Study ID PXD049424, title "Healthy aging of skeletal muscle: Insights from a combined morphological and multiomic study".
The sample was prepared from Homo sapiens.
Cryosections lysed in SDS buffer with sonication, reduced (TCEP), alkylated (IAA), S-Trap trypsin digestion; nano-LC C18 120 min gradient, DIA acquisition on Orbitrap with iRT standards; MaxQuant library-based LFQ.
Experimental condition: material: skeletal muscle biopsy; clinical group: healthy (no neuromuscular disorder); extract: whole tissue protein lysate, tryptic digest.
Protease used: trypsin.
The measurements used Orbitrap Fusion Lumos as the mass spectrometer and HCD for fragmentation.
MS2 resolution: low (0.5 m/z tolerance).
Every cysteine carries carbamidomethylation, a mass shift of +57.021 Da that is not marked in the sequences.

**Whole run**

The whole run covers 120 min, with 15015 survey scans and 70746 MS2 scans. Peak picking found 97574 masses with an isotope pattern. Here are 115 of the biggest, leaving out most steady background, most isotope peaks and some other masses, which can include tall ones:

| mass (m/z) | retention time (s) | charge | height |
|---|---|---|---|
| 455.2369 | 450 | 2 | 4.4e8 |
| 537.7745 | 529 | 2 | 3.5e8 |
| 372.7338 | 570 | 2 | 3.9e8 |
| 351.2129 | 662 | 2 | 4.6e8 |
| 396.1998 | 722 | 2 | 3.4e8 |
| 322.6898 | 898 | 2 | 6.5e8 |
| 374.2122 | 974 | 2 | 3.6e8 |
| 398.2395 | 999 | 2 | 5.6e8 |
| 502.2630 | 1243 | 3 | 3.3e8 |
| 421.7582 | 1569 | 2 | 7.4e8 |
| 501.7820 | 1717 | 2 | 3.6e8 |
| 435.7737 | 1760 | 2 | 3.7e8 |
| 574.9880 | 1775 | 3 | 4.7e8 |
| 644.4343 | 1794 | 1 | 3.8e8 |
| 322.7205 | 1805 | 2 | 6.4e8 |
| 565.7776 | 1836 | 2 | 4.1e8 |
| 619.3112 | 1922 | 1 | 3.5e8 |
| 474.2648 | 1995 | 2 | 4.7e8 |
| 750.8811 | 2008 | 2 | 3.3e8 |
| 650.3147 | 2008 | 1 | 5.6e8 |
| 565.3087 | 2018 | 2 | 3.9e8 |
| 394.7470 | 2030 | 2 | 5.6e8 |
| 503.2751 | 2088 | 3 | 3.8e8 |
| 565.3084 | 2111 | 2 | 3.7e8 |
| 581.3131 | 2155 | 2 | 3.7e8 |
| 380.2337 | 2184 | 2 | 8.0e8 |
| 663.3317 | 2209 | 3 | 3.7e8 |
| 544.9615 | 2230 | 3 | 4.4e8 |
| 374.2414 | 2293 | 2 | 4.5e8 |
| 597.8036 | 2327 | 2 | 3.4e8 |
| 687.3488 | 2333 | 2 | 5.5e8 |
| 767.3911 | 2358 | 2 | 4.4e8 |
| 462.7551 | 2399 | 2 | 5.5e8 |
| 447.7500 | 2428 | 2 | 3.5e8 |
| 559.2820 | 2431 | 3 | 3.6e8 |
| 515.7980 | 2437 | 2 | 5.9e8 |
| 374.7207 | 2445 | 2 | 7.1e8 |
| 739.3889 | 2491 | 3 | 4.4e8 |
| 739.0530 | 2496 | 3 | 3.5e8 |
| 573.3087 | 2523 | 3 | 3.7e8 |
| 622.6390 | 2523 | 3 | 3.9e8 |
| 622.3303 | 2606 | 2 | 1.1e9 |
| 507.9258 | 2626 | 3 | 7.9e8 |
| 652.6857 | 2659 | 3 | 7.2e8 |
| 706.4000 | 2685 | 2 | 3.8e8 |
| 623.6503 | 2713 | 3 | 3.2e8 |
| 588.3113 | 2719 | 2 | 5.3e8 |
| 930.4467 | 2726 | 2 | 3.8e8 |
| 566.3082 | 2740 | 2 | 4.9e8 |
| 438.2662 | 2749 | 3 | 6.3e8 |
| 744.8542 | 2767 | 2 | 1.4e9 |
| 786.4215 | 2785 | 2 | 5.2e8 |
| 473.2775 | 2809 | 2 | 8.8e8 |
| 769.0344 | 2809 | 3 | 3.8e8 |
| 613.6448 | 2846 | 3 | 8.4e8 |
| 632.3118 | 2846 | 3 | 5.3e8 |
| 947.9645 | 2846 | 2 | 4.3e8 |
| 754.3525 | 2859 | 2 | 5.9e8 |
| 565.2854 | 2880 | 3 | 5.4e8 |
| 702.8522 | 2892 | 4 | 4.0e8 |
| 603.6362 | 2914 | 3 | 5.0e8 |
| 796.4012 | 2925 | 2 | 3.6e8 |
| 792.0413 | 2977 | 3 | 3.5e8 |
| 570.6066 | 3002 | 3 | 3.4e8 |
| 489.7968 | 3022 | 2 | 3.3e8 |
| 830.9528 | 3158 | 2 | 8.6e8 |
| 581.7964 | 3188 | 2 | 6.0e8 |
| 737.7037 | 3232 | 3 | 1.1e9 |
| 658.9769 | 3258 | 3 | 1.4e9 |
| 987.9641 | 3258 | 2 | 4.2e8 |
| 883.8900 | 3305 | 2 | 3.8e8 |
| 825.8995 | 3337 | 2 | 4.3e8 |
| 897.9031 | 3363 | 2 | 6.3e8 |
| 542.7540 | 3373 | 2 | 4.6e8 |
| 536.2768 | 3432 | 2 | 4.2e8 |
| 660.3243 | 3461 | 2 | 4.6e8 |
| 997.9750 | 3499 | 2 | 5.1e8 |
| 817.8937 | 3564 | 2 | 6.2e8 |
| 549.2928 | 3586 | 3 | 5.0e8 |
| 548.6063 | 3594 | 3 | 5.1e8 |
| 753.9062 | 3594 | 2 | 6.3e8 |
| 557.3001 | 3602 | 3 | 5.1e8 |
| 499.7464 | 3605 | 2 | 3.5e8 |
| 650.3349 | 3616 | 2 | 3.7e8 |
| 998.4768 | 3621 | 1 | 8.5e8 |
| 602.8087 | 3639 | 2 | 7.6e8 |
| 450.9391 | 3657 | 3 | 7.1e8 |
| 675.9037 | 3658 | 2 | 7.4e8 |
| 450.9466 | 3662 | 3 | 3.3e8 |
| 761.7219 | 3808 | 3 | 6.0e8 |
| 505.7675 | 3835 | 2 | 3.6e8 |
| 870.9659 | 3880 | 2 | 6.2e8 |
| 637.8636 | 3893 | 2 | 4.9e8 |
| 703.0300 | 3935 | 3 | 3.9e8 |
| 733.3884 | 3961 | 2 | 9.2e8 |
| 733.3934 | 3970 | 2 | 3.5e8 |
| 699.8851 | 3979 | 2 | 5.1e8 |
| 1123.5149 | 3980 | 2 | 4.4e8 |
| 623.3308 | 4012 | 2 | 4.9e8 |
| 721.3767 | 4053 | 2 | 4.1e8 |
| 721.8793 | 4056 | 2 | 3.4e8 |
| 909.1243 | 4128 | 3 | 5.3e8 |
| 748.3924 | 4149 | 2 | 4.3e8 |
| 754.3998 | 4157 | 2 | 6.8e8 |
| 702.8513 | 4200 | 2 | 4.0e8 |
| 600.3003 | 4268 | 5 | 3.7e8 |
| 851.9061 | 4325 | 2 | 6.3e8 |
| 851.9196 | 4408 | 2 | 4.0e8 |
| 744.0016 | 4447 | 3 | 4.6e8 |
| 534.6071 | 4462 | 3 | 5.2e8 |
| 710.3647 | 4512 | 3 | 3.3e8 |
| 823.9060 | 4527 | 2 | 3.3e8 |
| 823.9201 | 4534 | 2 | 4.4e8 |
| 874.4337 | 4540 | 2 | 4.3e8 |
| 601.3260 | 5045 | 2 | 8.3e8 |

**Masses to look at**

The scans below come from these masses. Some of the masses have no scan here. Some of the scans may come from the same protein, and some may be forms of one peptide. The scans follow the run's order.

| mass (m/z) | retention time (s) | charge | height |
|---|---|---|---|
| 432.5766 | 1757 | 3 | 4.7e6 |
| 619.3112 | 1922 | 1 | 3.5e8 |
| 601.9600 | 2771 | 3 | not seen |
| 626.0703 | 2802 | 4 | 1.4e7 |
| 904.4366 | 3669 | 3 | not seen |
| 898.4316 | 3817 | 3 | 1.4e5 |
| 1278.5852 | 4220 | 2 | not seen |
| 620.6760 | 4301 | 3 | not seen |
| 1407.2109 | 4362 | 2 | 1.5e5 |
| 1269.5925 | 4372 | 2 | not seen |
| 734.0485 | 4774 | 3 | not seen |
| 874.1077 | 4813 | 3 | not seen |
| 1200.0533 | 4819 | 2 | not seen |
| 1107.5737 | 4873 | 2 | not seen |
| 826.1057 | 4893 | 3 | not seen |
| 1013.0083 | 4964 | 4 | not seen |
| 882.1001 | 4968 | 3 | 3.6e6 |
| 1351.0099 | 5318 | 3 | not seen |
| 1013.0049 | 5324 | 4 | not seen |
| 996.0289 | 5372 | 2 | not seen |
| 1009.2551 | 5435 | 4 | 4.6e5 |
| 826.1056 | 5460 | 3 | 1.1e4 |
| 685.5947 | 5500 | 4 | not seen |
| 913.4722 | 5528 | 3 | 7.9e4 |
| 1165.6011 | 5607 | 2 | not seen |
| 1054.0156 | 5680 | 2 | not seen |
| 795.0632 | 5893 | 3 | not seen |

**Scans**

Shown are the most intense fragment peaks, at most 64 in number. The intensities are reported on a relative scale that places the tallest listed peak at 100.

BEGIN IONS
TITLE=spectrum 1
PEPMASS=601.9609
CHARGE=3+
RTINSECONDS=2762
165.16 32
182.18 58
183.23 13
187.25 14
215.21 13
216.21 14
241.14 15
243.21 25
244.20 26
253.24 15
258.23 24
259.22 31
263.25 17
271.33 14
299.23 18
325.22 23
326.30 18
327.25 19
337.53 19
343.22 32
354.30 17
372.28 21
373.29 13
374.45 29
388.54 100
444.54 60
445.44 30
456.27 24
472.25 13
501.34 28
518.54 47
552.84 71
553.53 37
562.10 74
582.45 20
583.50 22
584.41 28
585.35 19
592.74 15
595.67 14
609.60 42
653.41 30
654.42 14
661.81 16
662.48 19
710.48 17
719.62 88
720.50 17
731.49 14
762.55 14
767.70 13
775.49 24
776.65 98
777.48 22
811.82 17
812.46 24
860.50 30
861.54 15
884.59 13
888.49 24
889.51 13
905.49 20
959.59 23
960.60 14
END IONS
Peak assignments: 182.18 = y1 +Y | 253.24 = y2 +A | 244.20 = b2 +RS | 187.25 = b3++ +E | 271.33 = b5++ +AP | 775.49 = b7 +PH | 388.54 = b7++ | 888.49 = b8 +I | 518.54 = b9++ +F | 562.10 = b10++ +S | 719.62 = b13++ +ISD | 776.65 = b14++ +N | 552.84 = b10-H2O++ | 609.60 = b11-H2O++ | 216.21 = a2 | 444.54 = b4 or b8++ | 889.51 = b8 isotope
Best hit: RSEAPPHIFSISDNAY
Certainty: 0.99
Protein: Myosin-7 (MYH7, P12883) (or a close relative)

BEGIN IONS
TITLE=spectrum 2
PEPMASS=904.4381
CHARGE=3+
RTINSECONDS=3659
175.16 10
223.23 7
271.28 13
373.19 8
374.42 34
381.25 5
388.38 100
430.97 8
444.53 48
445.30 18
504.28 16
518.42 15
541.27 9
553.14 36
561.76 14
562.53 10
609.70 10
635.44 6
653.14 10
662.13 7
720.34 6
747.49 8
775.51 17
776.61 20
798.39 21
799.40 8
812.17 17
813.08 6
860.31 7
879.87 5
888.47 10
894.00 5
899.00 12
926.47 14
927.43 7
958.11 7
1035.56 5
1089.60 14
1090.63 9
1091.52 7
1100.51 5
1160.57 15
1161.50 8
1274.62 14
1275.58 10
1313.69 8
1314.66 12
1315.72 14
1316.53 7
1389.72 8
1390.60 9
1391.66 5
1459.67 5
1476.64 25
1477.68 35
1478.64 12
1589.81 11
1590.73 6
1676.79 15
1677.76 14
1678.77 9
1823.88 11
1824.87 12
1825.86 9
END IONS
Compared with scan 1, this peptide measures about 907.43 Da heavier. The peaks in common include that scan's b5++, b7, b7++, b8, b9++, b10++ and b14++. Shifted by that mass: that scan's y1 to 1089.60 (y8 here), y2 to 1160.57 (y9 here).
Peak assignments: 175.16 = y1 +R | 504.28 = y4 +LTD | 635.44 = y5 +M | 798.39 = y6 +Y | 926.47 = y7 +Q | 1089.60 = y8 +Y | 1160.57 = y9 +A | 1274.62 = y10 +N | 1389.72 = y11 +D | 1476.64 = y12 +S | 1589.81 = y13 +I | 1676.79 = y14 +S | 1823.88 = y15 +F | 541.27 = b5 | 271.28 = b5++ | 775.51 = b7 +PH | 388.38 = b7++ | 888.47 = b8 +I | 444.53 = b8++ | 1035.56 = b9 +F | 518.42 = b9++ | 561.76 = b10++ +S | 662.13 = b12++ +IS | 776.61 = b14++ +DN | 812.17 = b15++ +A | 1459.67 = y12-NH3 | 653.14 = b12-H2O++ | 747.49 = a7 | 609.70 = b11-H2O++ or b11-NH3++ | 799.40 = y6 isotope | 927.43 = y7 isotope | 1090.63 = y8 isotope | 1161.50 = y9 isotope | 1275.58 = y10 isotope | 1590.73 = y13 isotope | 1677.76 = y14 isotope | 1824.87 = y15 isotope
Best hit: RSEAPPHIFSISDNAYQYMLTDR
Certainty: 0.99
Protein: Myosin-7 (MYH7, P12883) (or a close relative)

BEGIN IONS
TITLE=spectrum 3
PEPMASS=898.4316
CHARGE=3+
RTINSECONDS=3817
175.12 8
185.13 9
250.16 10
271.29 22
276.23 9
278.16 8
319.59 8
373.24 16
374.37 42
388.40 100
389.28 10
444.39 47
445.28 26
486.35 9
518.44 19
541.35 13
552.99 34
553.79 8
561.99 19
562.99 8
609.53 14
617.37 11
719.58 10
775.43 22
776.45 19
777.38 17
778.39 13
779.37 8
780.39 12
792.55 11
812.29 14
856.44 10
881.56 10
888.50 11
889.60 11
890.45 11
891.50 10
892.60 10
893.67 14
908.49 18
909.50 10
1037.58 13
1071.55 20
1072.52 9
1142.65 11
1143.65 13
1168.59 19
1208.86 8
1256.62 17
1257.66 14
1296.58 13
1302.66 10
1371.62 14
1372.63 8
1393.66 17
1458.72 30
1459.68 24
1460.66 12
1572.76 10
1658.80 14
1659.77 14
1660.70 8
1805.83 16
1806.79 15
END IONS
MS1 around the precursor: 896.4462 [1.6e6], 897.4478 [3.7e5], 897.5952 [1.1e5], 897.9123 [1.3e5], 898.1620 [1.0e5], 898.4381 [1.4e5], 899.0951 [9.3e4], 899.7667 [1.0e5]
Against scan 2, this peptide measures about 18.02 Da lighter. Shared peaks include scan 2's b5++, b7, b7++, b8, b9++, b10++, b15++ and y1. Shifted by that mass: that scan's y4 to 486.35, y5 to 617.37, y6 to 780.39, y7 to 908.49, y8 to 1071.55.
Peak assignments: 175.12 = y1 +R | 486.35 = y4 +LTD[Dehydrated] | 617.37 = y5 +M | 780.39 = y6 +Y | 908.49 = y7 +Q | 1071.55 = y8 +Y | 1142.65 = y9 +A | 1256.62 = y10 +N | 1371.62 = y11 +D | 1458.72 = y12 +S | 1658.80 = y14 +SI | 1805.83 = y15 +F | 444.39 = b4 | 541.35 = b5 +P | 271.29 = b5++ | 775.43 = b7 +PH | 388.40 = b7++ | 888.50 = b8 +I | 518.44 = b9++ +F | 561.99 = b10++ +S | 719.58 = b13++ +ISD | 812.29 = b15++ +NA | 893.67 = b16++ +Y | 890.45 = y7-H2O | 552.99 = b10-H2O++ | 609.53 = b11-H2O++ | 373.24 = y3 or b3 | 892.60 = precursor-H2O+++ | 909.50 = y7 isotope | 1072.52 = y8 isotope | 1257.66 = y10 isotope | 1372.63 = y11 isotope | 1459.68 = y12 isotope | 1659.77 = y14 isotope | 1806.79 = y15 isotope
Best hit: RSEAPPHIFSISDNAYQYMLTD[Dehydrated]R
Certainty: 0.60
Alternative assignments: RSEAPPHIFSISDNAYQYMLT[Dehydrated]DR (confidence 0.25)
The doubt is over which residue is modified.
Protein: Myosin-7 (MYH7, P12883) (or a close relative)

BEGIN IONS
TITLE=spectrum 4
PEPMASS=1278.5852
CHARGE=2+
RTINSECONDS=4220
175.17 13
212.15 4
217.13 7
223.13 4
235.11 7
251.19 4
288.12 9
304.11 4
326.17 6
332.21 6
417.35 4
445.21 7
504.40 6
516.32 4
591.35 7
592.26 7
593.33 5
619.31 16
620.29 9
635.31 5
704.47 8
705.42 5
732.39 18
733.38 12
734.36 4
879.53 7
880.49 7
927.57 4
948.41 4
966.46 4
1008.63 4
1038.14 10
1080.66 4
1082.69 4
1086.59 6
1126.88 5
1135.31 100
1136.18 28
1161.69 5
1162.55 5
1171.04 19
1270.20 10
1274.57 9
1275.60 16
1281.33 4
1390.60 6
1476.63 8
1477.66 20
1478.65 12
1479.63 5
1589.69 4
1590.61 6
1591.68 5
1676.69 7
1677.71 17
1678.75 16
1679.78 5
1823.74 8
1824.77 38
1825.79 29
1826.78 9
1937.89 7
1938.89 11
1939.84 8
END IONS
Relative to scan 2, this peptide measures about 155.14 Da lighter. Recurring here: that scan's y1, y4 and y5.
Peak assignments: 175.17 = y1 +R | 504.40 = y4 +LTD | 635.31 = y5 +M | 927.57 = y7 +Q[Deamidated]Y | 1275.60 = y10 +NAY | 1390.60 = y11 +D | 1477.66 = y12 +S | 1590.61 = y13 +I | 1677.71 = y14 +S | 1824.77 = y15 +F | 1937.89 = y16 +I | 1038.14 = y17++ +H | 1086.59 = y18++ +P | 1135.31 = y19++ +P | 1171.04 = y20++ +A | 217.13 = b2 +SE | 288.12 = b3 +A | 619.31 = b6 +PPH | 732.39 = b7 +I | 879.53 = b8 +F | 966.46 = b9 +S | 948.41 = b9-H2O | 591.35 = a6 | 704.47 = a7 | 1478.65 = y12 isotope | 1591.68 = y13 isotope | 1678.75 = y14 isotope | 1825.79 = y15 isotope
Best hit: SEAPPHIFSISDNAYQ[Deamidated]YMLTDR
Certainty: 0.90
Protein: Myosin-7 (MYH7, P12883) (or a close relative)

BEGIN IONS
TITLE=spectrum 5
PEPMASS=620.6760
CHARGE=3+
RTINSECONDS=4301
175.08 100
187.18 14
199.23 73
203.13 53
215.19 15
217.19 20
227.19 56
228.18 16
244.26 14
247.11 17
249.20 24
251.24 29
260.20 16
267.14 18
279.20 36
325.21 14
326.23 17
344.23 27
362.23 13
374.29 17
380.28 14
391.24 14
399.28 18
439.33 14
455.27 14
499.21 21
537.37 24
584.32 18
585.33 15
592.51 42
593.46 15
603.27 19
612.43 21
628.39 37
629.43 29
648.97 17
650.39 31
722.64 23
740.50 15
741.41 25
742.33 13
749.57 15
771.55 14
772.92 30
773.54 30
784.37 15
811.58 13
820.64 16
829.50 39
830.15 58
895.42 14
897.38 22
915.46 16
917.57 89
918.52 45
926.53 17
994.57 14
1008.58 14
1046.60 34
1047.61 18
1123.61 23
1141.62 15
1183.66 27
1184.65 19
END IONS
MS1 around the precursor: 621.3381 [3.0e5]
Peak assignments: 260.20 = y2 +LK | 374.29 = y3 +N | 537.37 = y4 +Y | 650.39 = y5 +L | 749.57 = y6 +V | 917.57 = y8 +PA | 1046.60 = y9 +E | 1183.66 = y10 +H | 592.51 = y10++ | 648.97 = y11++ +L | 722.64 = y12++ +F | 772.92 = y13++ +T | 829.50 = y14++ +L | 203.13 = b2 +AM | 175.08 = a2 | 820.64 = y7 or y14-H2O++ | 918.52 = y8 isotope | 1047.61 = y9 isotope | 1184.65 = y10 isotope
Best hit: AMLTFLHEPAVLYNLK
Certainty: 0.99
Protein: Myosin-7 (MYH7, P12883)

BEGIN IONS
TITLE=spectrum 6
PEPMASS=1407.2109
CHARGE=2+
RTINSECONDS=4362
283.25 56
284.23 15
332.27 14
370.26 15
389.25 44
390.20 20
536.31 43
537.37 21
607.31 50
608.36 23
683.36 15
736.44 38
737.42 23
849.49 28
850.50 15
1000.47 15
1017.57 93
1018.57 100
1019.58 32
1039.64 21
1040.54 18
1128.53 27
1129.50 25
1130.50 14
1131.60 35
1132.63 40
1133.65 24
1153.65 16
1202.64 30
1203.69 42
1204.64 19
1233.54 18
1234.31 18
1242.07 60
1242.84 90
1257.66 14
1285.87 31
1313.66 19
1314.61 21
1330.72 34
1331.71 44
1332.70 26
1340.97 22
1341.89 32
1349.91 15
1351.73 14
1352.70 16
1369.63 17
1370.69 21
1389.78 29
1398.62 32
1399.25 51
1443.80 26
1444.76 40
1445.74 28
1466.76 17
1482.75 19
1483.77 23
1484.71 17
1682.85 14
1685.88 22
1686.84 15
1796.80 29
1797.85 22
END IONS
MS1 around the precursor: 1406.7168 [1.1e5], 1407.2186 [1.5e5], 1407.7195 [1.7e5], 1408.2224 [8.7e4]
Peak assignments: 332.27 = y3 +NAK | 389.25 = y4 +G | 536.31 = y5 +F | 607.31 = y6 +A | 736.44 = y7 +E | 849.49 = y8 +L | 1017.57 = y10 +PA | 1131.60 = y11 +N | 1202.64 = y12 +A | 1330.72 = y13 +Q | 1443.80 = y14 +I | 1685.88 = y16 +Q[Deamidated]I | 1285.87 = y25++ | 1349.91 = y26++ +Q | 1128.53 = b11 | 1257.66 = b12 +Q[Deamidated] | 1370.69 = b13 +I | 1483.77 = b14 +I | 1682.85 = b16 +QA | 1796.80 = b17 +N | 1039.64 = b20++ +PAL | 1000.47 = y10-NH3 | 1313.66 = y13-NH3 | 1352.70 = b13-H2O | 1466.76 = b14-NH3 | 1242.07 = y24++ or b24++ | 1398.62 = precursor-H2O++ | 608.36 = y6 isotope | 737.42 = y7 isotope | 850.50 = y8 isotope | 1129.50 = b11 isotope | 1484.71 = b14 isotope | 1686.84 = y16 isotope | 1797.85 = b17 isotope
Best hit: DQSPGKGTLEDQ[Deamidated]IIQANPALEAFGNAK
Certainty: 0.40
Alternative assignments: DQSPGKGTLEDQIIQAN[Deamidated]PALEAFGNAK (confidence 0.25); DQSPGKGTLEDQIIQ[Deamidated]ANPALEAFGNAK (confidence 0.20)
The doubt is over which residue is modified.
Protein: Myosin-7 (MYH7, P12883)

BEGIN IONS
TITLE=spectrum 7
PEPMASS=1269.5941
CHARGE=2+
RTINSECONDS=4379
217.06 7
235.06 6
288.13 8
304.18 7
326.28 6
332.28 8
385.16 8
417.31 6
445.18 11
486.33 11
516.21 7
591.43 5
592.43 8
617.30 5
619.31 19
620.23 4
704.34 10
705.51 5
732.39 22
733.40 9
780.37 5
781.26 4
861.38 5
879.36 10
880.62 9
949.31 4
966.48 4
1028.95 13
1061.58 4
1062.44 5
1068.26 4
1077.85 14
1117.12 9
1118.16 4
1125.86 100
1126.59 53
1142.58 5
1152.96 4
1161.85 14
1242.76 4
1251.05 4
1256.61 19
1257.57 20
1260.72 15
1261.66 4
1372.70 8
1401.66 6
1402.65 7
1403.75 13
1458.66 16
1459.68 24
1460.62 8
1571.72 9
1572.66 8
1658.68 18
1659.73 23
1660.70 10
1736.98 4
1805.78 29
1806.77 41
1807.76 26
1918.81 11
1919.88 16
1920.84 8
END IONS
Peak assignments: 1257.57 = y10 | 1372.70 = y11 +D | 1459.68 = y12 +S | 1659.73 = y14 +SI | 1806.77 = y15 +F | 1919.88 = y16 +I | 1028.95 = y17++ +H | 1077.85 = y18++ +P | 1125.86 = y19++ +P | 1161.85 = y20++ +A | 217.06 = b2 +SE | 288.13 = b3 +A | 385.16 = b4 +P | 619.31 = b6 +PH | 732.39 = b7 +I | 879.36 = b8 +F | 966.48 = b9 +S | 486.33 = y4-H2O | 617.30 = y5-H2O | 780.37 = y6-H2O | 1117.12 = y19-H2O++ | 861.38 = b8-H2O | 1061.58 = b10-H2O | 591.43 = a6 | 704.34 = a7 | 1260.72 = precursor-H2O++ | 620.23 = b6 isotope | 733.40 = b7 isotope | 1460.62 = y12 isotope | 1660.70 = y14 isotope | 1807.76 = y15 isotope | 1920.84 = y16 isotope
Best hit: SEAPPHIFSISDNAYQ[Ammonia-loss]YMLTDR
Certainty: 0.20
Alternative assignments: SEAPPHIFSISDN[Ammonia-loss]AYQYMLTDR (confidence 0.15)
The doubt is over which residue is modified.
Protein: Myosin-7 (MYH7, P12883) (or a close relative), if the peptide is right

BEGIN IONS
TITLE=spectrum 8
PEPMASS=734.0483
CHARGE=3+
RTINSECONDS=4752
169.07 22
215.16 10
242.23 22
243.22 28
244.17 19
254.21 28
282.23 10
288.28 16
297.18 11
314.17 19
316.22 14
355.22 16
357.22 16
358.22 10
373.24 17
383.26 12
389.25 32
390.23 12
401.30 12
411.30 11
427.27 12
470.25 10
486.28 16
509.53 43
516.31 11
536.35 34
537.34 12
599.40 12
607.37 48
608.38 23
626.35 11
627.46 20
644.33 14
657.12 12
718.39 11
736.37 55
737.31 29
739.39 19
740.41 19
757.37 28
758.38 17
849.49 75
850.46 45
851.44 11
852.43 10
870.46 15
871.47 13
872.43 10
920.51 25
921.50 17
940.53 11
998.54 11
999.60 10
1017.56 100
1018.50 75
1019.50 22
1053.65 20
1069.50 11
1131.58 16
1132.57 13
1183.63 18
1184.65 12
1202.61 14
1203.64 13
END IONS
Peak assignments: 389.25 = y4 | 536.35 = y5 +F | 607.37 = y6 +A | 736.37 = y7 +E | 849.49 = y8 +L | 920.51 = y9 +A | 1017.56 = y10 +P | 509.53 = y10++ | 1131.58 = y11 +N | 1202.61 = y12 +A | 401.30 = b4 | 516.31 = b5 +D | 644.33 = b6 +Q | 757.37 = b7 +I | 870.46 = b8 +I | 998.54 = b9 +Q | 1069.50 = b10 +A | 1183.63 = b11 +N | 314.17 = y3-H2O | 718.39 = y7-H2O | 254.21 = b3-H2O | 383.26 = b4-H2O | 626.35 = b6-H2O | 739.39 = b7-H2O | 740.41 = b7-NH3 | 373.24 = a4 | 390.23 = y4 isotope | 537.34 = y5 isotope | 608.38 = y6 isotope | 737.31 = y7 isotope | 758.38 = b7 isotope | 850.46 = y8 isotope | 921.50 = y9 isotope | 1018.50 = y10 isotope | 1132.57 = y11 isotope | 1184.65 = b11 isotope | 1203.64 = y12 isotope
Best hit: GTLEDQIIQANPALEAFGNAK
Certainty: 0.99
Protein: Myosin-7 (MYH7, P12883) (or a close relative)

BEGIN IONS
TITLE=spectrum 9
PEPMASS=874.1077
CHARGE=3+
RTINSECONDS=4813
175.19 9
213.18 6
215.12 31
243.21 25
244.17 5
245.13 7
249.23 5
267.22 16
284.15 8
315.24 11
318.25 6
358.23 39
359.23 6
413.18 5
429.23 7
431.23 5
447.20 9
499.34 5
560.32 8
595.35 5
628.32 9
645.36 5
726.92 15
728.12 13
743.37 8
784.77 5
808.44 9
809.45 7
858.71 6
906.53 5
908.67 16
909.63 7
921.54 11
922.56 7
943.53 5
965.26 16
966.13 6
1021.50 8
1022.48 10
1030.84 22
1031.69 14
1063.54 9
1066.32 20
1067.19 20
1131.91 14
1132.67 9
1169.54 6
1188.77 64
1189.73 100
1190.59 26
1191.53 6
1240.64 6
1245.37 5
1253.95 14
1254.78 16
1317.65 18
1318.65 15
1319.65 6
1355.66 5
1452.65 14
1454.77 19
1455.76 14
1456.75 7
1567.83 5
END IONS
Peak assignments: none
Best hit: not identified

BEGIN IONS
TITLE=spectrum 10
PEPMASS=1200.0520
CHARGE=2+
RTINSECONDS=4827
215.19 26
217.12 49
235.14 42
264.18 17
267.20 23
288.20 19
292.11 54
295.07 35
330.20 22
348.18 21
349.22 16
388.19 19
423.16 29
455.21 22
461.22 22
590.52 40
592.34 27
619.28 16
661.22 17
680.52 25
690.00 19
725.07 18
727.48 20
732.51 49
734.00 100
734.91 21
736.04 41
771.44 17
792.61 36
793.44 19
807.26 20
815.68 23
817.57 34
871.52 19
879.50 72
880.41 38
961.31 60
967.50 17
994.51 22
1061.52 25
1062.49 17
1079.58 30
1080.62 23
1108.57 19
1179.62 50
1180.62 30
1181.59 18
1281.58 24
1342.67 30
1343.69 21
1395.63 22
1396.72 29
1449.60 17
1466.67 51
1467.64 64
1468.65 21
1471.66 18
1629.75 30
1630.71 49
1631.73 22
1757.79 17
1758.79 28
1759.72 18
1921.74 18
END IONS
Relative to scan 4, this peptide measures about 157.07 Da lighter. Recurring here: that scan's b2, b3, b6, b7 and b8.
Peak assignments: 235.14 = y2 +TD | 348.18 = y3 +L | 217.12 = b2 +SE | 288.20 = b3 +A | 619.28 = b6 +PPH | 732.51 = b7 +I | 879.50 = b8 +F | 1079.58 = b10 +SI | 1281.58 = b12 +SD | 1395.63 = b13 +N | 1466.67 = b14 +A | 734.00 = b14++ | 1629.75 = b15 +Y | 815.68 = b15++ | 1757.79 = b16 +Q | 961.31 = b17++ +Y | 330.20 = y3-H2O | 461.22 = y4-H2O | 1061.52 = b10-H2O | 1449.60 = b14-NH3 | 880.41 = b8 isotope | 1062.49 = b10-H2O isotope | 1080.62 = b10 isotope
Best hit: SEAPPHIFSISDNAYQYMLTD
Certainty: 0.99
Protein: Myosin-7 (MYH7, P12883) (or a close relative)

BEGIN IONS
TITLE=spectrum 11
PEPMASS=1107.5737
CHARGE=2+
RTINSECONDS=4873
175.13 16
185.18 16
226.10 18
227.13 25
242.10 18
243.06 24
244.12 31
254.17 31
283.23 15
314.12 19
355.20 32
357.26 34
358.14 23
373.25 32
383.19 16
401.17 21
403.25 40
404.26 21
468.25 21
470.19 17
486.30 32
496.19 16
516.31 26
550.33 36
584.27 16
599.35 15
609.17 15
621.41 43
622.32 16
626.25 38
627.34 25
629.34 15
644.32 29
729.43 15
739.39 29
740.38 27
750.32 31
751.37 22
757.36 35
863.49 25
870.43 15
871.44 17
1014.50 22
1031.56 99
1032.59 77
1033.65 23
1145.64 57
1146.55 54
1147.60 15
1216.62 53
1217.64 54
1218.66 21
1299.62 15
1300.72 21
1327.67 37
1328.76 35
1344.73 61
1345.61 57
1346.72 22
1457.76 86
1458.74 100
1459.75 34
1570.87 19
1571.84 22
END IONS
Peak assignments: none
Best hit: no reliable match

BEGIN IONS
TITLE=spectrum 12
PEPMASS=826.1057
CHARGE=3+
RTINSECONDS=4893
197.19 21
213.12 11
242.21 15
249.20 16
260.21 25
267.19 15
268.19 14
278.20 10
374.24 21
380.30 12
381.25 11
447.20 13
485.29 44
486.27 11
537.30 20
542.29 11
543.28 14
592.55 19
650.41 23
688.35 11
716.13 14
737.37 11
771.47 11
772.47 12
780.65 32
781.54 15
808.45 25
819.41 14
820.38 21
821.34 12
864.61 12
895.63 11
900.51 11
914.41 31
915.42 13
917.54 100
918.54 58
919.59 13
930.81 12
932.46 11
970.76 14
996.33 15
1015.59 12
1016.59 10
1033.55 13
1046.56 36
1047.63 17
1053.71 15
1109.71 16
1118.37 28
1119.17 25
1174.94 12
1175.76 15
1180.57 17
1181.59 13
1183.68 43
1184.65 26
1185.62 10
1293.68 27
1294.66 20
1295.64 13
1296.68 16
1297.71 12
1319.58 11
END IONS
Relative to scan 5, this peptide measures about 616.29 Da heavier. Shared peaks include scan 5's y2, y3, y4, y5, y8, y9, y10 and y10++. Shifted by that mass: scan 5's b2 to 819.41 (b7 here).
Peak assignments: 260.21 = y2 +LK | 374.24 = y3 +N | 537.30 = y4 +Y | 650.41 = y5 +L | 917.54 = y8 +PAV | 1046.56 = y9 +E | 1183.68 = y10 +H | 592.55 = y10++ | 1296.68 = y11 +L | 930.81 = y16++ | 996.33 = y17++ +M | 1053.71 = y18++ +D | 1118.37 = y19++ +E | 1174.94 = y20++ +I | 242.21 = b2 +KI | 688.35 = b6 | 819.41 = b7 +M | 932.46 = b8 +L | 1033.55 = b9 +T | 1180.57 = b10 +F | 1293.68 = b11 +L | 716.13 = b12++ +H | 780.65 = b13++ +E | 864.61 = b15++ +PA | 970.76 = b17++ +VL | 900.51 = y8-NH3 | 1015.59 = b9-H2O | 914.41 = b8-H2O or b16++ | 918.54 = y8 isotope | 1047.63 = y9 isotope | 1181.59 = b10 isotope | 1184.65 = y10 isotope | 1294.66 = b11 isotope | 1297.71 = y11 isotope
Best hit: KIEDMAMLTFLHEPAVLYNLK
Certainty: 0.99
Protein: Myosin-7 (MYH7, P12883)

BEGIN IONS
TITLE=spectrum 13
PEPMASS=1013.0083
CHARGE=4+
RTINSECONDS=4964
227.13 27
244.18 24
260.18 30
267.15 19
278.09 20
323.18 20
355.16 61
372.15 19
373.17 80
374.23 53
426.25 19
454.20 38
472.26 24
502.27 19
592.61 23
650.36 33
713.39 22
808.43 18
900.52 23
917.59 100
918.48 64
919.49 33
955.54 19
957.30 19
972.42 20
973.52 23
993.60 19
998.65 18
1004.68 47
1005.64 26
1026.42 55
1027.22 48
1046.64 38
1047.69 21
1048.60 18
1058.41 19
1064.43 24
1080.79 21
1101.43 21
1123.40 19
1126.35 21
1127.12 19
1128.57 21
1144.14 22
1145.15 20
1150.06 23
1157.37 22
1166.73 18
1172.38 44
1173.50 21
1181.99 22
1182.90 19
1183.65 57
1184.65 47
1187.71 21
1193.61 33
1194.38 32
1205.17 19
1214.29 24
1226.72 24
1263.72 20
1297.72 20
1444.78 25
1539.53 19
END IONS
Against scan 12, this peptide measures about 1572.71 Da heavier. The peaks in common include scan 12's y2, y3, y5, y8, y9, y10 and y10++.
Peak assignments: 260.18 = y2 +LK | 374.23 = y3 +N | 650.36 = y5 +LY | 917.59 = y8 +PAV | 1046.64 = y9 +E | 1183.65 = y10 +H | 592.61 = y10++ | 1126.35 = y19++ | 1026.42 = y26+++ | 1064.43 = y27+++ +N | 1193.61 = y30+++ +MQQ | 373.17 = b3 +EDQ | 472.26 = b4 +V | 973.52 = b8 | 1123.40 = b19++ | 227.13 = b2-H2O | 355.16 = b3-H2O | 454.20 = b4-H2O | 918.48 = y8 isotope | 1047.69 = y9 isotope | 1184.65 = y10 isotope
Best hit: EDQVMQQNPPKFDKIEDMAM[Oxidation]LTFLHEPAVLYNLK
Certainty: 0.55
Alternative assignments: EDQVMQQNPPKFDKIEDM[Oxidation]AMLTFLHEPAVLYNLK (confidence 0.35)
The doubt is over which residue is modified.
Protein: Myosin-7 (MYH7, P12883)

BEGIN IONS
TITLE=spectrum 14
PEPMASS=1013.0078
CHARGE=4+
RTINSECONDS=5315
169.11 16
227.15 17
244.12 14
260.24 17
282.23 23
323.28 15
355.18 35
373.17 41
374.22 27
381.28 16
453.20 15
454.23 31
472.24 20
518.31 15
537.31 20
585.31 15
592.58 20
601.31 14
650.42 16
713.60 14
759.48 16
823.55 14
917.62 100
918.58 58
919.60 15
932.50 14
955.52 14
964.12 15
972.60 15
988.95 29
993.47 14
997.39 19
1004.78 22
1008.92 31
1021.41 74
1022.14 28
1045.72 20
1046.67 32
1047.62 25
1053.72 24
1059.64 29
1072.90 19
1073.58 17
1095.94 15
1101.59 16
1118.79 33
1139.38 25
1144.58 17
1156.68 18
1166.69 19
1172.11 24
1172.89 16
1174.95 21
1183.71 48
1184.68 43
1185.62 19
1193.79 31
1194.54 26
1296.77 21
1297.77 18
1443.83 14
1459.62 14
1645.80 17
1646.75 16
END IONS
Peak assignments: 260.24 = y2 +LK | 537.31 = y4 +YN | 650.42 = y5 +L | 917.62 = y8 +PAV | 1046.67 = y9 +E | 1183.71 = y10 +H | 592.58 = y10++ | 1296.77 = y11 +L | 1443.83 = y12 +F | 373.17 = b3 +EDQ | 472.24 = b4 +V | 1022.14 = b17++ | 1166.69 = y10-NH3 | 227.15 = b2-H2O | 355.18 = b3-H2O | 454.23 = b4-H2O | 585.31 = b5-H2O | 1008.92 = precursor-H2O++++ | 918.58 = y8 isotope | 1047.62 = y9 isotope | 1184.68 = y10 isotope | 1297.77 = y11 isotope
Best hit: EDQVMQQNPPKFDKIEDMAM[Oxidation]LTFLHEPAVLYNLK
Certainty: 0.35
Alternative assignments: EDQVMQQNPPKFDKIEDM[Oxidation]AMLTFLHEPAVLYNLK (confidence 0.30); EDQVM[Oxidation]QQNPPKFDKIEDMAMLTFLHEPAVLYNLK (confidence 0.20)
The doubt is over which residue is modified.
Protein: Myosin-7 (MYH7, P12883)

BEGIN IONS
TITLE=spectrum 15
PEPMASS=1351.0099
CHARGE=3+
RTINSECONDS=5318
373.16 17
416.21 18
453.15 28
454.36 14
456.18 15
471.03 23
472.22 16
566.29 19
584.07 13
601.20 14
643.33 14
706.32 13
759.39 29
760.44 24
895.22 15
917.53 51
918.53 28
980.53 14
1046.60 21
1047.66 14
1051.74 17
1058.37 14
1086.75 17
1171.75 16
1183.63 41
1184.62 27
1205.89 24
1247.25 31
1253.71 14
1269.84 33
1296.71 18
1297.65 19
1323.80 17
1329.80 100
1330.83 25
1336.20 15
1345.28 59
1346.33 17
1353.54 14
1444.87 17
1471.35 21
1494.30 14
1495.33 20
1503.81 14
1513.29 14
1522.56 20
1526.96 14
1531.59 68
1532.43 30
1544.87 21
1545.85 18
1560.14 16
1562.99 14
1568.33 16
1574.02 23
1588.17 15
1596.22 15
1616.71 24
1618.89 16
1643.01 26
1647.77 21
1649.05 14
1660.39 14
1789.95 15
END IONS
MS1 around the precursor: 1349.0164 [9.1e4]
Peak assignments: 1297.65 = y11 | 1444.87 = y12 +F | 1296.71 = y22++ | 1531.59 = y26++ | 1588.17 = y27++ +N | 373.16 = b3 +EDQ | 1183.63 = b10 | 1171.75 = b30+++ | 1522.56 = y26-H2O++ | 601.20 = b5-H2O | 1086.75 = b18-H2O++ or b9 | 1789.95 = y15 or y30++
Best hit: EDQVM[Oxidation]QQNPPKFDKIEDMAMLTFLHEPAVLYN[Deamidated]LK selected as M+1
Certainty: 0.30
Alternative assignments: EDQVM[Oxidation]QQNPPKFDKIEDMAMLTFLHEPAVLYNLK selected as M+2 (confidence 0.20); EDQVM[Oxidation]QQN[Deamidated]PPKFDKIEDMAMLTFLHEPAVLYNLK selected as M+1 (confidence 0.10); EDQVMQQNPPKFDKIEDM[Oxidation]AMLTFLHEPAVLYNLK selected as M+2 (confidence 0.10)
Protein: Myosin-7 (MYH7, P12883), if the peptide is right

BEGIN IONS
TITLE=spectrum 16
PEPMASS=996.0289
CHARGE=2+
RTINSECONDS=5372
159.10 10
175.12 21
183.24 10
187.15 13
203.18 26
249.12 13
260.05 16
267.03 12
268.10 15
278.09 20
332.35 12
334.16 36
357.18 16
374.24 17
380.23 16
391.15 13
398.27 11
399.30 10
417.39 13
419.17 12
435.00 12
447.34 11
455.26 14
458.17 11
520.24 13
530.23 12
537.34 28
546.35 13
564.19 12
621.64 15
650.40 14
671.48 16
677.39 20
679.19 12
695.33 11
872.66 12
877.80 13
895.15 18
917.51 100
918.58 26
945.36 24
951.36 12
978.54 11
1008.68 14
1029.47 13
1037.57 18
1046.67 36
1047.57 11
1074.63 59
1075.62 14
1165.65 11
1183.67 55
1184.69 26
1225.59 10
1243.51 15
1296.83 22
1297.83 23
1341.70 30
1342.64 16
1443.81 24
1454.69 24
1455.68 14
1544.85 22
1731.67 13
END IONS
Against scan 5, the neutral mass is about 131.04 Da heavier. The peaks in common include scan 5's y3, y4, y5, y8, y9 and y10. Shifted by that mass, divided by the ion's charge: scan 5's b2 to 334.16 (b3 here), y14++ to 895.15 (y15++ here).
Peak assignments: 374.24 = y3 +NLK | 537.34 = y4 +Y | 650.40 = y5 +L | 917.51 = y8 +PAV | 1046.67 = y9 +E | 1183.67 = y10 +H | 1296.83 = y11 +L | 1443.81 = y12 +F | 1544.85 = y13 +T | 895.15 = y15++ +ML | 203.18 = b2 +MA | 334.16 = b3 +M | 447.34 = b4 +L | 695.33 = b6 +TF | 945.36 = b8 +LH | 1074.63 = b9 +E | 1341.70 = b12 +PAV | 671.48 = b12++ | 1454.69 = b13 +L | 357.18 = y3-NH3 | 1165.65 = y10-H2O | 530.23 = b5-H2O | 677.39 = b6-H2O | 175.12 = a2 | 419.17 = a4 | 520.24 = a5 | 918.58 = y8 isotope | 1047.57 = y9 isotope | 1075.62 = b9 isotope | 1184.69 = y10 isotope | 1297.83 = y11 isotope | 1342.64 = b12 isotope | 1455.68 = b13 isotope
Best hit: MAMLTFLHEPAVLYNLK
Certainty: 0.99
Protein: Myosin-7 (MYH7, P12883)

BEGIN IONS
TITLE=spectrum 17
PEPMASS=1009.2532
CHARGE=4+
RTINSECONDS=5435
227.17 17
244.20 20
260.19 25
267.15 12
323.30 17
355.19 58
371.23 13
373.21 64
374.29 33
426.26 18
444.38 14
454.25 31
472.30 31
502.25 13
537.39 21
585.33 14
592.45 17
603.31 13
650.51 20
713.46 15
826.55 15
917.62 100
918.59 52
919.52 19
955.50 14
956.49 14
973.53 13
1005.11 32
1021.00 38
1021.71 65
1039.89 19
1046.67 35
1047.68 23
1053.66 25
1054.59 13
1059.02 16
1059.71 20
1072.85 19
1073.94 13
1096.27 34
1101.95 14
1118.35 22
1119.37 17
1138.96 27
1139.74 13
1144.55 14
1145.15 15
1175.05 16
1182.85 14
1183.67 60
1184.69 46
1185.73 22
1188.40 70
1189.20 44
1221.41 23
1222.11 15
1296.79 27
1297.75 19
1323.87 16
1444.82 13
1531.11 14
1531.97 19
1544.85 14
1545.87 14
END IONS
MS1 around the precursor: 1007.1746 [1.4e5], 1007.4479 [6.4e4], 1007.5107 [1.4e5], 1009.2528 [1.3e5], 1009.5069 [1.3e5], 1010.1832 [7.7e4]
Peak assignments: 260.19 = y2 +LK | 374.29 = y3 +N | 537.39 = y4 +Y | 650.51 = y5 +L | 917.62 = y8 +PAV | 1046.67 = y9 +E | 1183.67 = y10 +H | 592.45 = y10++ | 1296.79 = y11 +L | 1544.85 = y13 +TF | 1053.66 = y18++ | 1118.35 = y19++ +E | 1175.05 = y20++ +I | 1531.11 = y26++ | 1021.00 = y26+++ | 1059.02 = y27+++ +N | 1101.95 = y28+++ +Q | 1144.55 = y29+++ +Q | 373.21 = b3 +EDQ | 472.30 = b4 +V | 603.31 = b5 +M | 973.53 = b8 +QQN | 1039.89 = b26+++ | 227.17 = b2-H2O | 355.19 = b3-H2O | 454.25 = b4-H2O | 585.33 = b5-H2O | 955.50 = b8-H2O | 956.49 = b8-NH3 or y24+++ | 1188.40 = y30+++ or b20++ | 918.59 = y8 isotope | 1047.68 = y9 isotope | 1184.69 = y10 isotope | 1297.75 = y11 isotope | 1545.87 = y13 isotope
Best hit: EDQVMQQNPPKFDKIEDMAMLTFLHEPAVLYNLK selected as M+1
Certainty: 0.70
Protein: Myosin-7 (MYH7, P12883), if the peptide is right

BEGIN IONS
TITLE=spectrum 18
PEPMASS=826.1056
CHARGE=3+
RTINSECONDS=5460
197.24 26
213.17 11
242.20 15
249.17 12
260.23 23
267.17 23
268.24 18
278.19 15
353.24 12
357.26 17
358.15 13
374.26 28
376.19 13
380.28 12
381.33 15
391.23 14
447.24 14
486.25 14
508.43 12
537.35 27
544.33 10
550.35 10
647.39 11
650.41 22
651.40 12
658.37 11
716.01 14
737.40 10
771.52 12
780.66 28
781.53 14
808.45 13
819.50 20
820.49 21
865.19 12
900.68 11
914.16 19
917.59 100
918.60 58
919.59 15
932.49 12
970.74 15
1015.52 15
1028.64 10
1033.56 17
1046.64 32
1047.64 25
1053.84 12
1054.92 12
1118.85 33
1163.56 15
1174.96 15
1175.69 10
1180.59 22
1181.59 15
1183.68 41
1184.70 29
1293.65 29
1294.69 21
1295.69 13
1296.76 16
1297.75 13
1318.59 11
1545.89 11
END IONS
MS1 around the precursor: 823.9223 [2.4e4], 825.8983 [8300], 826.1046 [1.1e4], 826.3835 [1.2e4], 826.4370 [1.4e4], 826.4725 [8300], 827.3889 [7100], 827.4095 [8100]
The same precursor as scan 12, but 9 min later. The peaks in common include scan 12's y4, y5, y8, y9, y10, y11, y18++ and y20++.
Peak assignments: 260.23 = y2 +LK | 374.26 = y3 +N | 537.35 = y4 +Y | 650.41 = y5 +L | 820.49 = y7 +AV | 917.59 = y8 +P | 1046.64 = y9 +E | 1183.68 = y10 +H | 1296.76 = y11 +L | 1053.84 = y18++ | 1174.96 = y20++ +IE | 242.20 = b2 +KI | 486.25 = b4 +ED | 819.50 = b7 +MAM | 932.49 = b8 +L | 1033.56 = b9 +T | 1180.59 = b10 +F | 1293.65 = b11 +L | 716.01 = b12++ +H | 780.66 = b13++ +E | 914.16 = b16++ +PAV | 970.74 = b17++ +L | 357.26 = y3-NH3 | 1028.64 = y9-H2O | 353.24 = b3-H2O | 1015.52 = b9-H2O | 647.39 = b11++ or b17+++ | 651.40 = y5 isotope | 918.60 = y8 isotope | 1047.64 = y9 isotope | 1181.59 = b10 isotope | 1184.70 = y10 isotope | 1294.69 = b11 isotope | 1297.75 = y11 isotope
Best hit: KIEDMAMLTFLHEPAVLYNLK
Certainty: 0.99
Protein: Myosin-7 (MYH7, P12883)

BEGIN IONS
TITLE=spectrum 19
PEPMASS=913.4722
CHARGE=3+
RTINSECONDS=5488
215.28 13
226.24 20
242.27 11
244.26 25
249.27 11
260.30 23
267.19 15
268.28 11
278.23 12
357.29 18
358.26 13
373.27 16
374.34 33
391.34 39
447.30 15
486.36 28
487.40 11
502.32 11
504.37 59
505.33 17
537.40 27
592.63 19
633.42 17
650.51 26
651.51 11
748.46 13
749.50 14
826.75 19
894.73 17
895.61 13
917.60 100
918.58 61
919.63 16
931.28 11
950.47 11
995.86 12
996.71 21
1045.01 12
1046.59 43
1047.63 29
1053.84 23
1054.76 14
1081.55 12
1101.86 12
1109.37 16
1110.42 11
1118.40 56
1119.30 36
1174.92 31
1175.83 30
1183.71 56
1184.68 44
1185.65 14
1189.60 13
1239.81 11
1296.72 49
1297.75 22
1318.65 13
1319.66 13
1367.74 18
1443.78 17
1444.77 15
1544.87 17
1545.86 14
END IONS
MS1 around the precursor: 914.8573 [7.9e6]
Against scan 12, the neutral mass is about 262.10 Da heavier. Recurring here: that scan's y5, y8, y9, y10, y10++, y18++, y19++ and y20++. Shifted by that mass, divided by the ion's charge: that scan's b2 to 504.37 (b4 here), b6 to 950.47 (b8 here), b7 to 1081.55 (b9 here), b17++ to 1101.86 (b19++ here).
Peak assignments: 260.30 = y2 +LK | 374.34 = y3 +N | 537.40 = y4 +Y | 650.51 = y5 +L | 749.50 = y6 +V | 917.60 = y8 +PA | 1046.59 = y9 +E | 1183.71 = y10 +H | 592.63 = y10++ | 1443.78 = y12 +FL | 1544.87 = y13 +T | 1053.84 = y18++ | 1118.40 = y19++ +E | 1174.92 = y20++ +I | 391.34 = b3 +FDK | 504.37 = b4 +I | 633.42 = b5 +E | 748.46 = b6 +D | 950.47 = b8 +MA | 1081.55 = b9 +M | 1101.86 = b19++ | 242.27 = y2-H2O | 357.29 = y3-NH3 | 373.27 = b3-H2O | 486.36 = b4-H2O | 995.86 = b17++ or y17++ | 487.40 = b4-H2O isotope | 505.33 = b4 isotope | 651.51 = y5 isotope | 918.58 = y8 isotope | 1047.63 = y9 isotope | 1184.68 = y10 isotope | 1444.77 = y12 isotope | 1545.86 = y13 isotope
Best hit: FDKIEDMAMLTFLHEPAVLYNLK
Certainty: 0.99
Protein: Myosin-7 (MYH7, P12883)

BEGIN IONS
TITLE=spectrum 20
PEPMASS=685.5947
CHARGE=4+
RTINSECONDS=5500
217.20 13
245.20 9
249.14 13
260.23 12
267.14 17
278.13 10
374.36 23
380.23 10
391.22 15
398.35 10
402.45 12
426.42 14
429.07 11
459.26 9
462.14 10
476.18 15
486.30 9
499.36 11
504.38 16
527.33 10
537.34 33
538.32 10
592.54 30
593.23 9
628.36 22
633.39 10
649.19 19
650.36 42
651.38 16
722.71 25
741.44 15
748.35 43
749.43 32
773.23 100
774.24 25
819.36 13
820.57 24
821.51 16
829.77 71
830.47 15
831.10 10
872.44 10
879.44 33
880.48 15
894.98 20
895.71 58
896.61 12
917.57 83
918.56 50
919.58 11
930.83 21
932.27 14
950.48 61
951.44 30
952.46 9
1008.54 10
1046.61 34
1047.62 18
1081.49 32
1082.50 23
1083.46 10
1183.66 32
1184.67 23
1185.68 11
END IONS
Peak assignments: 260.23 = y2 +LK | 374.36 = y3 +N | 537.34 = y4 +Y | 650.36 = y5 +L | 749.43 = y6 +V | 820.57 = y7 +A | 917.57 = y8 +P | 459.26 = y8++ | 1046.61 = y9 +E | 1183.66 = y10 +H | 592.54 = y10++ | 649.19 = y11++ +L | 722.71 = y12++ +F | 773.23 = y13++ +T | 829.77 = y14++ +L | 894.98 = y15++ +M | 930.83 = y16++ +A | 391.22 = b3 +FDK | 504.38 = b4 +I | 633.39 = b5 +E | 748.35 = b6 +D | 879.44 = b7 +M | 950.48 = b8 +A | 1081.49 = b9 +M | 486.30 = b4-H2O | 538.32 = y4 isotope | 651.38 = y5 isotope | 821.51 = y7 isotope | 880.48 = b7 isotope | 918.56 = y8 isotope | 951.44 = b8 isotope | 1047.62 = y9 isotope | 1082.50 = b9 isotope | 1184.67 = y10 isotope
Best hit: FDKIEDMAMLTFLHEPAVLYNLK selected as M+1
Certainty: 0.30
Protein: Myosin-7 (MYH7, P12883), if the peptide is right

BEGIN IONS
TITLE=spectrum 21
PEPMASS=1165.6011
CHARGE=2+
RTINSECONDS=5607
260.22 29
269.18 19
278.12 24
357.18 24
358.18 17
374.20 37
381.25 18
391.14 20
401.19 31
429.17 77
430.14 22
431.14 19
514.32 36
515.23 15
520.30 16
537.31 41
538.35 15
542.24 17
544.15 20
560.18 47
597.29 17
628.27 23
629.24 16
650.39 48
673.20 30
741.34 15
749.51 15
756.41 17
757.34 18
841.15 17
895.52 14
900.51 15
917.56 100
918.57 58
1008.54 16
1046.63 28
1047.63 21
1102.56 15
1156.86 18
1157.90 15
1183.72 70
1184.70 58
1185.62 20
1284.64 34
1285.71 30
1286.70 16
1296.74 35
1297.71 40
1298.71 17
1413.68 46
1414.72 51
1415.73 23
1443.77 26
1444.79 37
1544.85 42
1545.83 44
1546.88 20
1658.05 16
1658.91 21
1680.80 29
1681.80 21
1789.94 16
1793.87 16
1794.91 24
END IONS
Peak assignments: none
Best hit: unassigned

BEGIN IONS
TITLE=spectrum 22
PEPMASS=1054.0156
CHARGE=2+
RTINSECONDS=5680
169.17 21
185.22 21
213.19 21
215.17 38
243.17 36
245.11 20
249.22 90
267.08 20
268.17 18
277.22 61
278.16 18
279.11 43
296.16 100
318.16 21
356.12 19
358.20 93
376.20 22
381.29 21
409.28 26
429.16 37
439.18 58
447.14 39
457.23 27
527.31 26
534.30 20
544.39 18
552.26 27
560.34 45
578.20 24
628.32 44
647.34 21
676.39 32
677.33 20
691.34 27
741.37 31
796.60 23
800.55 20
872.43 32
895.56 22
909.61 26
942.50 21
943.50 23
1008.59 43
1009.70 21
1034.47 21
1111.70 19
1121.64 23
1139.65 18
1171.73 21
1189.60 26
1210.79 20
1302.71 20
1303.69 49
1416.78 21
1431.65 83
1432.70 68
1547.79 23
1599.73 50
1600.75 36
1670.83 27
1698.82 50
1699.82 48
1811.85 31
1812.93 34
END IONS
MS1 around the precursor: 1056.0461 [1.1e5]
Peak assignments: 296.16 = y2 +YN | 409.28 = y3 +L | 676.39 = y6 +PAV | 942.50 = y8 +HE | 1303.69 = y11 +TFL | 1416.78 = y12 +L | 1547.79 = y13 +M | 243.17 = b2 +IE | 358.20 = b3 +D | 560.34 = b5 +MA | 691.34 = b6 +M | 1302.71 = b11 | 1431.65 = b12 +E | 1599.73 = b14 +PA | 800.55 = b14++ | 1698.82 = b15 +V | 1811.85 = b16 +L | 279.11 = y2-NH3 | 1034.47 = b9-H2O | 215.17 = a2 | 1670.83 = a15 | 1432.70 = b12 isotope | 1600.75 = b14 isotope | 1699.82 = b15 isotope | 1812.93 = b16 isotope
Best hit: IEDMAMLTFLHEPAVLYN
Certainty: 0.99
Protein: Myosin-7 (MYH7, P12883)

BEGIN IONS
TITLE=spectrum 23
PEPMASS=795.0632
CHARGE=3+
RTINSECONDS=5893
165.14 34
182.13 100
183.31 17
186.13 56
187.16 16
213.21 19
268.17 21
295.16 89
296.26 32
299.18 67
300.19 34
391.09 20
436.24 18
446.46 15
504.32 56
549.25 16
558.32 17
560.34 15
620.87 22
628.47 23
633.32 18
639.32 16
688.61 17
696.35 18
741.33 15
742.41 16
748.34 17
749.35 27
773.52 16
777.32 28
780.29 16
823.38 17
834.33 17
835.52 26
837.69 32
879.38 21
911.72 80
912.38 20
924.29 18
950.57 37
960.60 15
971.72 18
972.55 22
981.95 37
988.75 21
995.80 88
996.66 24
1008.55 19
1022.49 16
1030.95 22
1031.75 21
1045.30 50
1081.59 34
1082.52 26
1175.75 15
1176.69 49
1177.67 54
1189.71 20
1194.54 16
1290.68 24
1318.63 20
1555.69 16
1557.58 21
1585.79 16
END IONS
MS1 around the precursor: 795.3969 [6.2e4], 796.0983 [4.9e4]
Compared with scan 19, this peptide measures about 355.23 Da lighter. Shared peaks include that scan's b3, b4, b5, b6, b8 and b9. Moved by the same mass: that scan's y4 to 182.13 (y1 here), y5 to 295.16 (y2 here), y13 to 1189.71 (y10 here).
Peak assignments: 182.13 = y1 +Y | 295.16 = y2 +L | 1189.71 = y10 | 391.09 = b3 +FDK | 504.32 = b4 +I | 633.32 = b5 +E | 748.34 = b6 +D | 879.38 = b7 +M | 950.57 = b8 +A | 1081.59 = b9 +M | 1194.54 = b10 +L | 1555.69 = b13 +TFL | 911.72 = b15++ +HE | 995.80 = b17++ +PA | 1045.30 = b18++ +V | 639.32 = b11-H2O++ | 1082.52 = b9 isotope
Best hit: FDKIEDMAMLTFLHEPAVLY
Certainty: 0.99
Protein: Myosin-7 (MYH7, P12883)

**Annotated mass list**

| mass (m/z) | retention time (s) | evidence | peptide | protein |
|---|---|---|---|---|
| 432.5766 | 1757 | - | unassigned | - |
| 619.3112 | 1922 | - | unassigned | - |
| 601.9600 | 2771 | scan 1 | RSEAPPHIFSISDNAY | MYH7 (or a close relative) |
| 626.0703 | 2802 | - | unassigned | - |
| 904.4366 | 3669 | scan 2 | RSEAPPHIFSISDNAYQYMLTDR | MYH7 (or a close relative) |
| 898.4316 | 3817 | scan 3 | RSEAPPHIFSISDNAYQYMLTD[Dehydrated]R (site uncertain) | MYH7 (or a close relative) |
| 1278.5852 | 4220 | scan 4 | SEAPPHIFSISDNAYQ[Deamidated]YMLTDR | MYH7 (or a close relative) |
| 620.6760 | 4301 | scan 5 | AMLTFLHEPAVLYNLK | MYH7 |
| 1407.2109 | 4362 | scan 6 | DQSPGKGTLEDQ[Deamidated]IIQANPALEAFGNAK (site uncertain) | MYH7 |
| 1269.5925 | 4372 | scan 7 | SEAPPHIFSISDNAYQ[Ammonia-loss]YMLTDR (only a guess) | MYH7 (or a close relative), if the peptide is right |
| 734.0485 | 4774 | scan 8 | GTLEDQIIQANPALEAFGNAK | MYH7 (or a close relative) |
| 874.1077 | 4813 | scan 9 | unassigned | - |
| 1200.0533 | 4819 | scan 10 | SEAPPHIFSISDNAYQYMLTD | MYH7 (or a close relative) |
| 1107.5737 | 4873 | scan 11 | unassigned | - |
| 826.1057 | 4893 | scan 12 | KIEDMAMLTFLHEPAVLYNLK | MYH7 |
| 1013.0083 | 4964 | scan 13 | EDQVMQQNPPKFDKIEDMAM[Oxidation]LTFLHEPAVLYNLK (site uncertain) | MYH7 |
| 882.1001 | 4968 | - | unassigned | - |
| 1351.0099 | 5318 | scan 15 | EDQVM[Oxidation]QQNPPKFDKIEDMAMLTFLHEPAVLYN[Deamidated]LK selected as M+1 (only a guess) | MYH7, if the peptide is right |
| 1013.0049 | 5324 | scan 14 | EDQVMQQNPPKFDKIEDMAM[Oxidation]LTFLHEPAVLYNLK (site uncertain) | MYH7 |
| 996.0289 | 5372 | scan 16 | MAMLTFLHEPAVLYNLK | MYH7 |
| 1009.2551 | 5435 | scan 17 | EDQVMQQNPPKFDKIEDMAMLTFLHEPAVLYNLK selected as M+1 (uncertain) | MYH7, if the peptide is right |
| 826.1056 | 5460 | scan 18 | KIEDMAMLTFLHEPAVLYNLK | MYH7 |
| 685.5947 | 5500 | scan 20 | FDKIEDMAMLTFLHEPAVLYNLK selected as M+1 (only a guess) | MYH7, if the peptide is right |
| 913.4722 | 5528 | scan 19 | FDKIEDMAMLTFLHEPAVLYNLK | MYH7 |
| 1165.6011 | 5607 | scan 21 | unassigned | - |
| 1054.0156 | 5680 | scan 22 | IEDMAMLTFLHEPAVLYN | MYH7 |
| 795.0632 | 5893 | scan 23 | FDKIEDMAMLTFLHEPAVLY | MYH7 |

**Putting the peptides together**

- Scans 1, 2, 3, 4, 5, 6, 8, 10, 12, 13, 14, 16, 18, 19, 22 and 23: 13 peptides of Myosin-7 (MYH7, P12883). These scans cover residues 73-106, 147-169 and 208-234 of its 1935 residues. 5 of the peptides could also come from a close relative. Scans 7, 15, 17 and 20 may belong here too.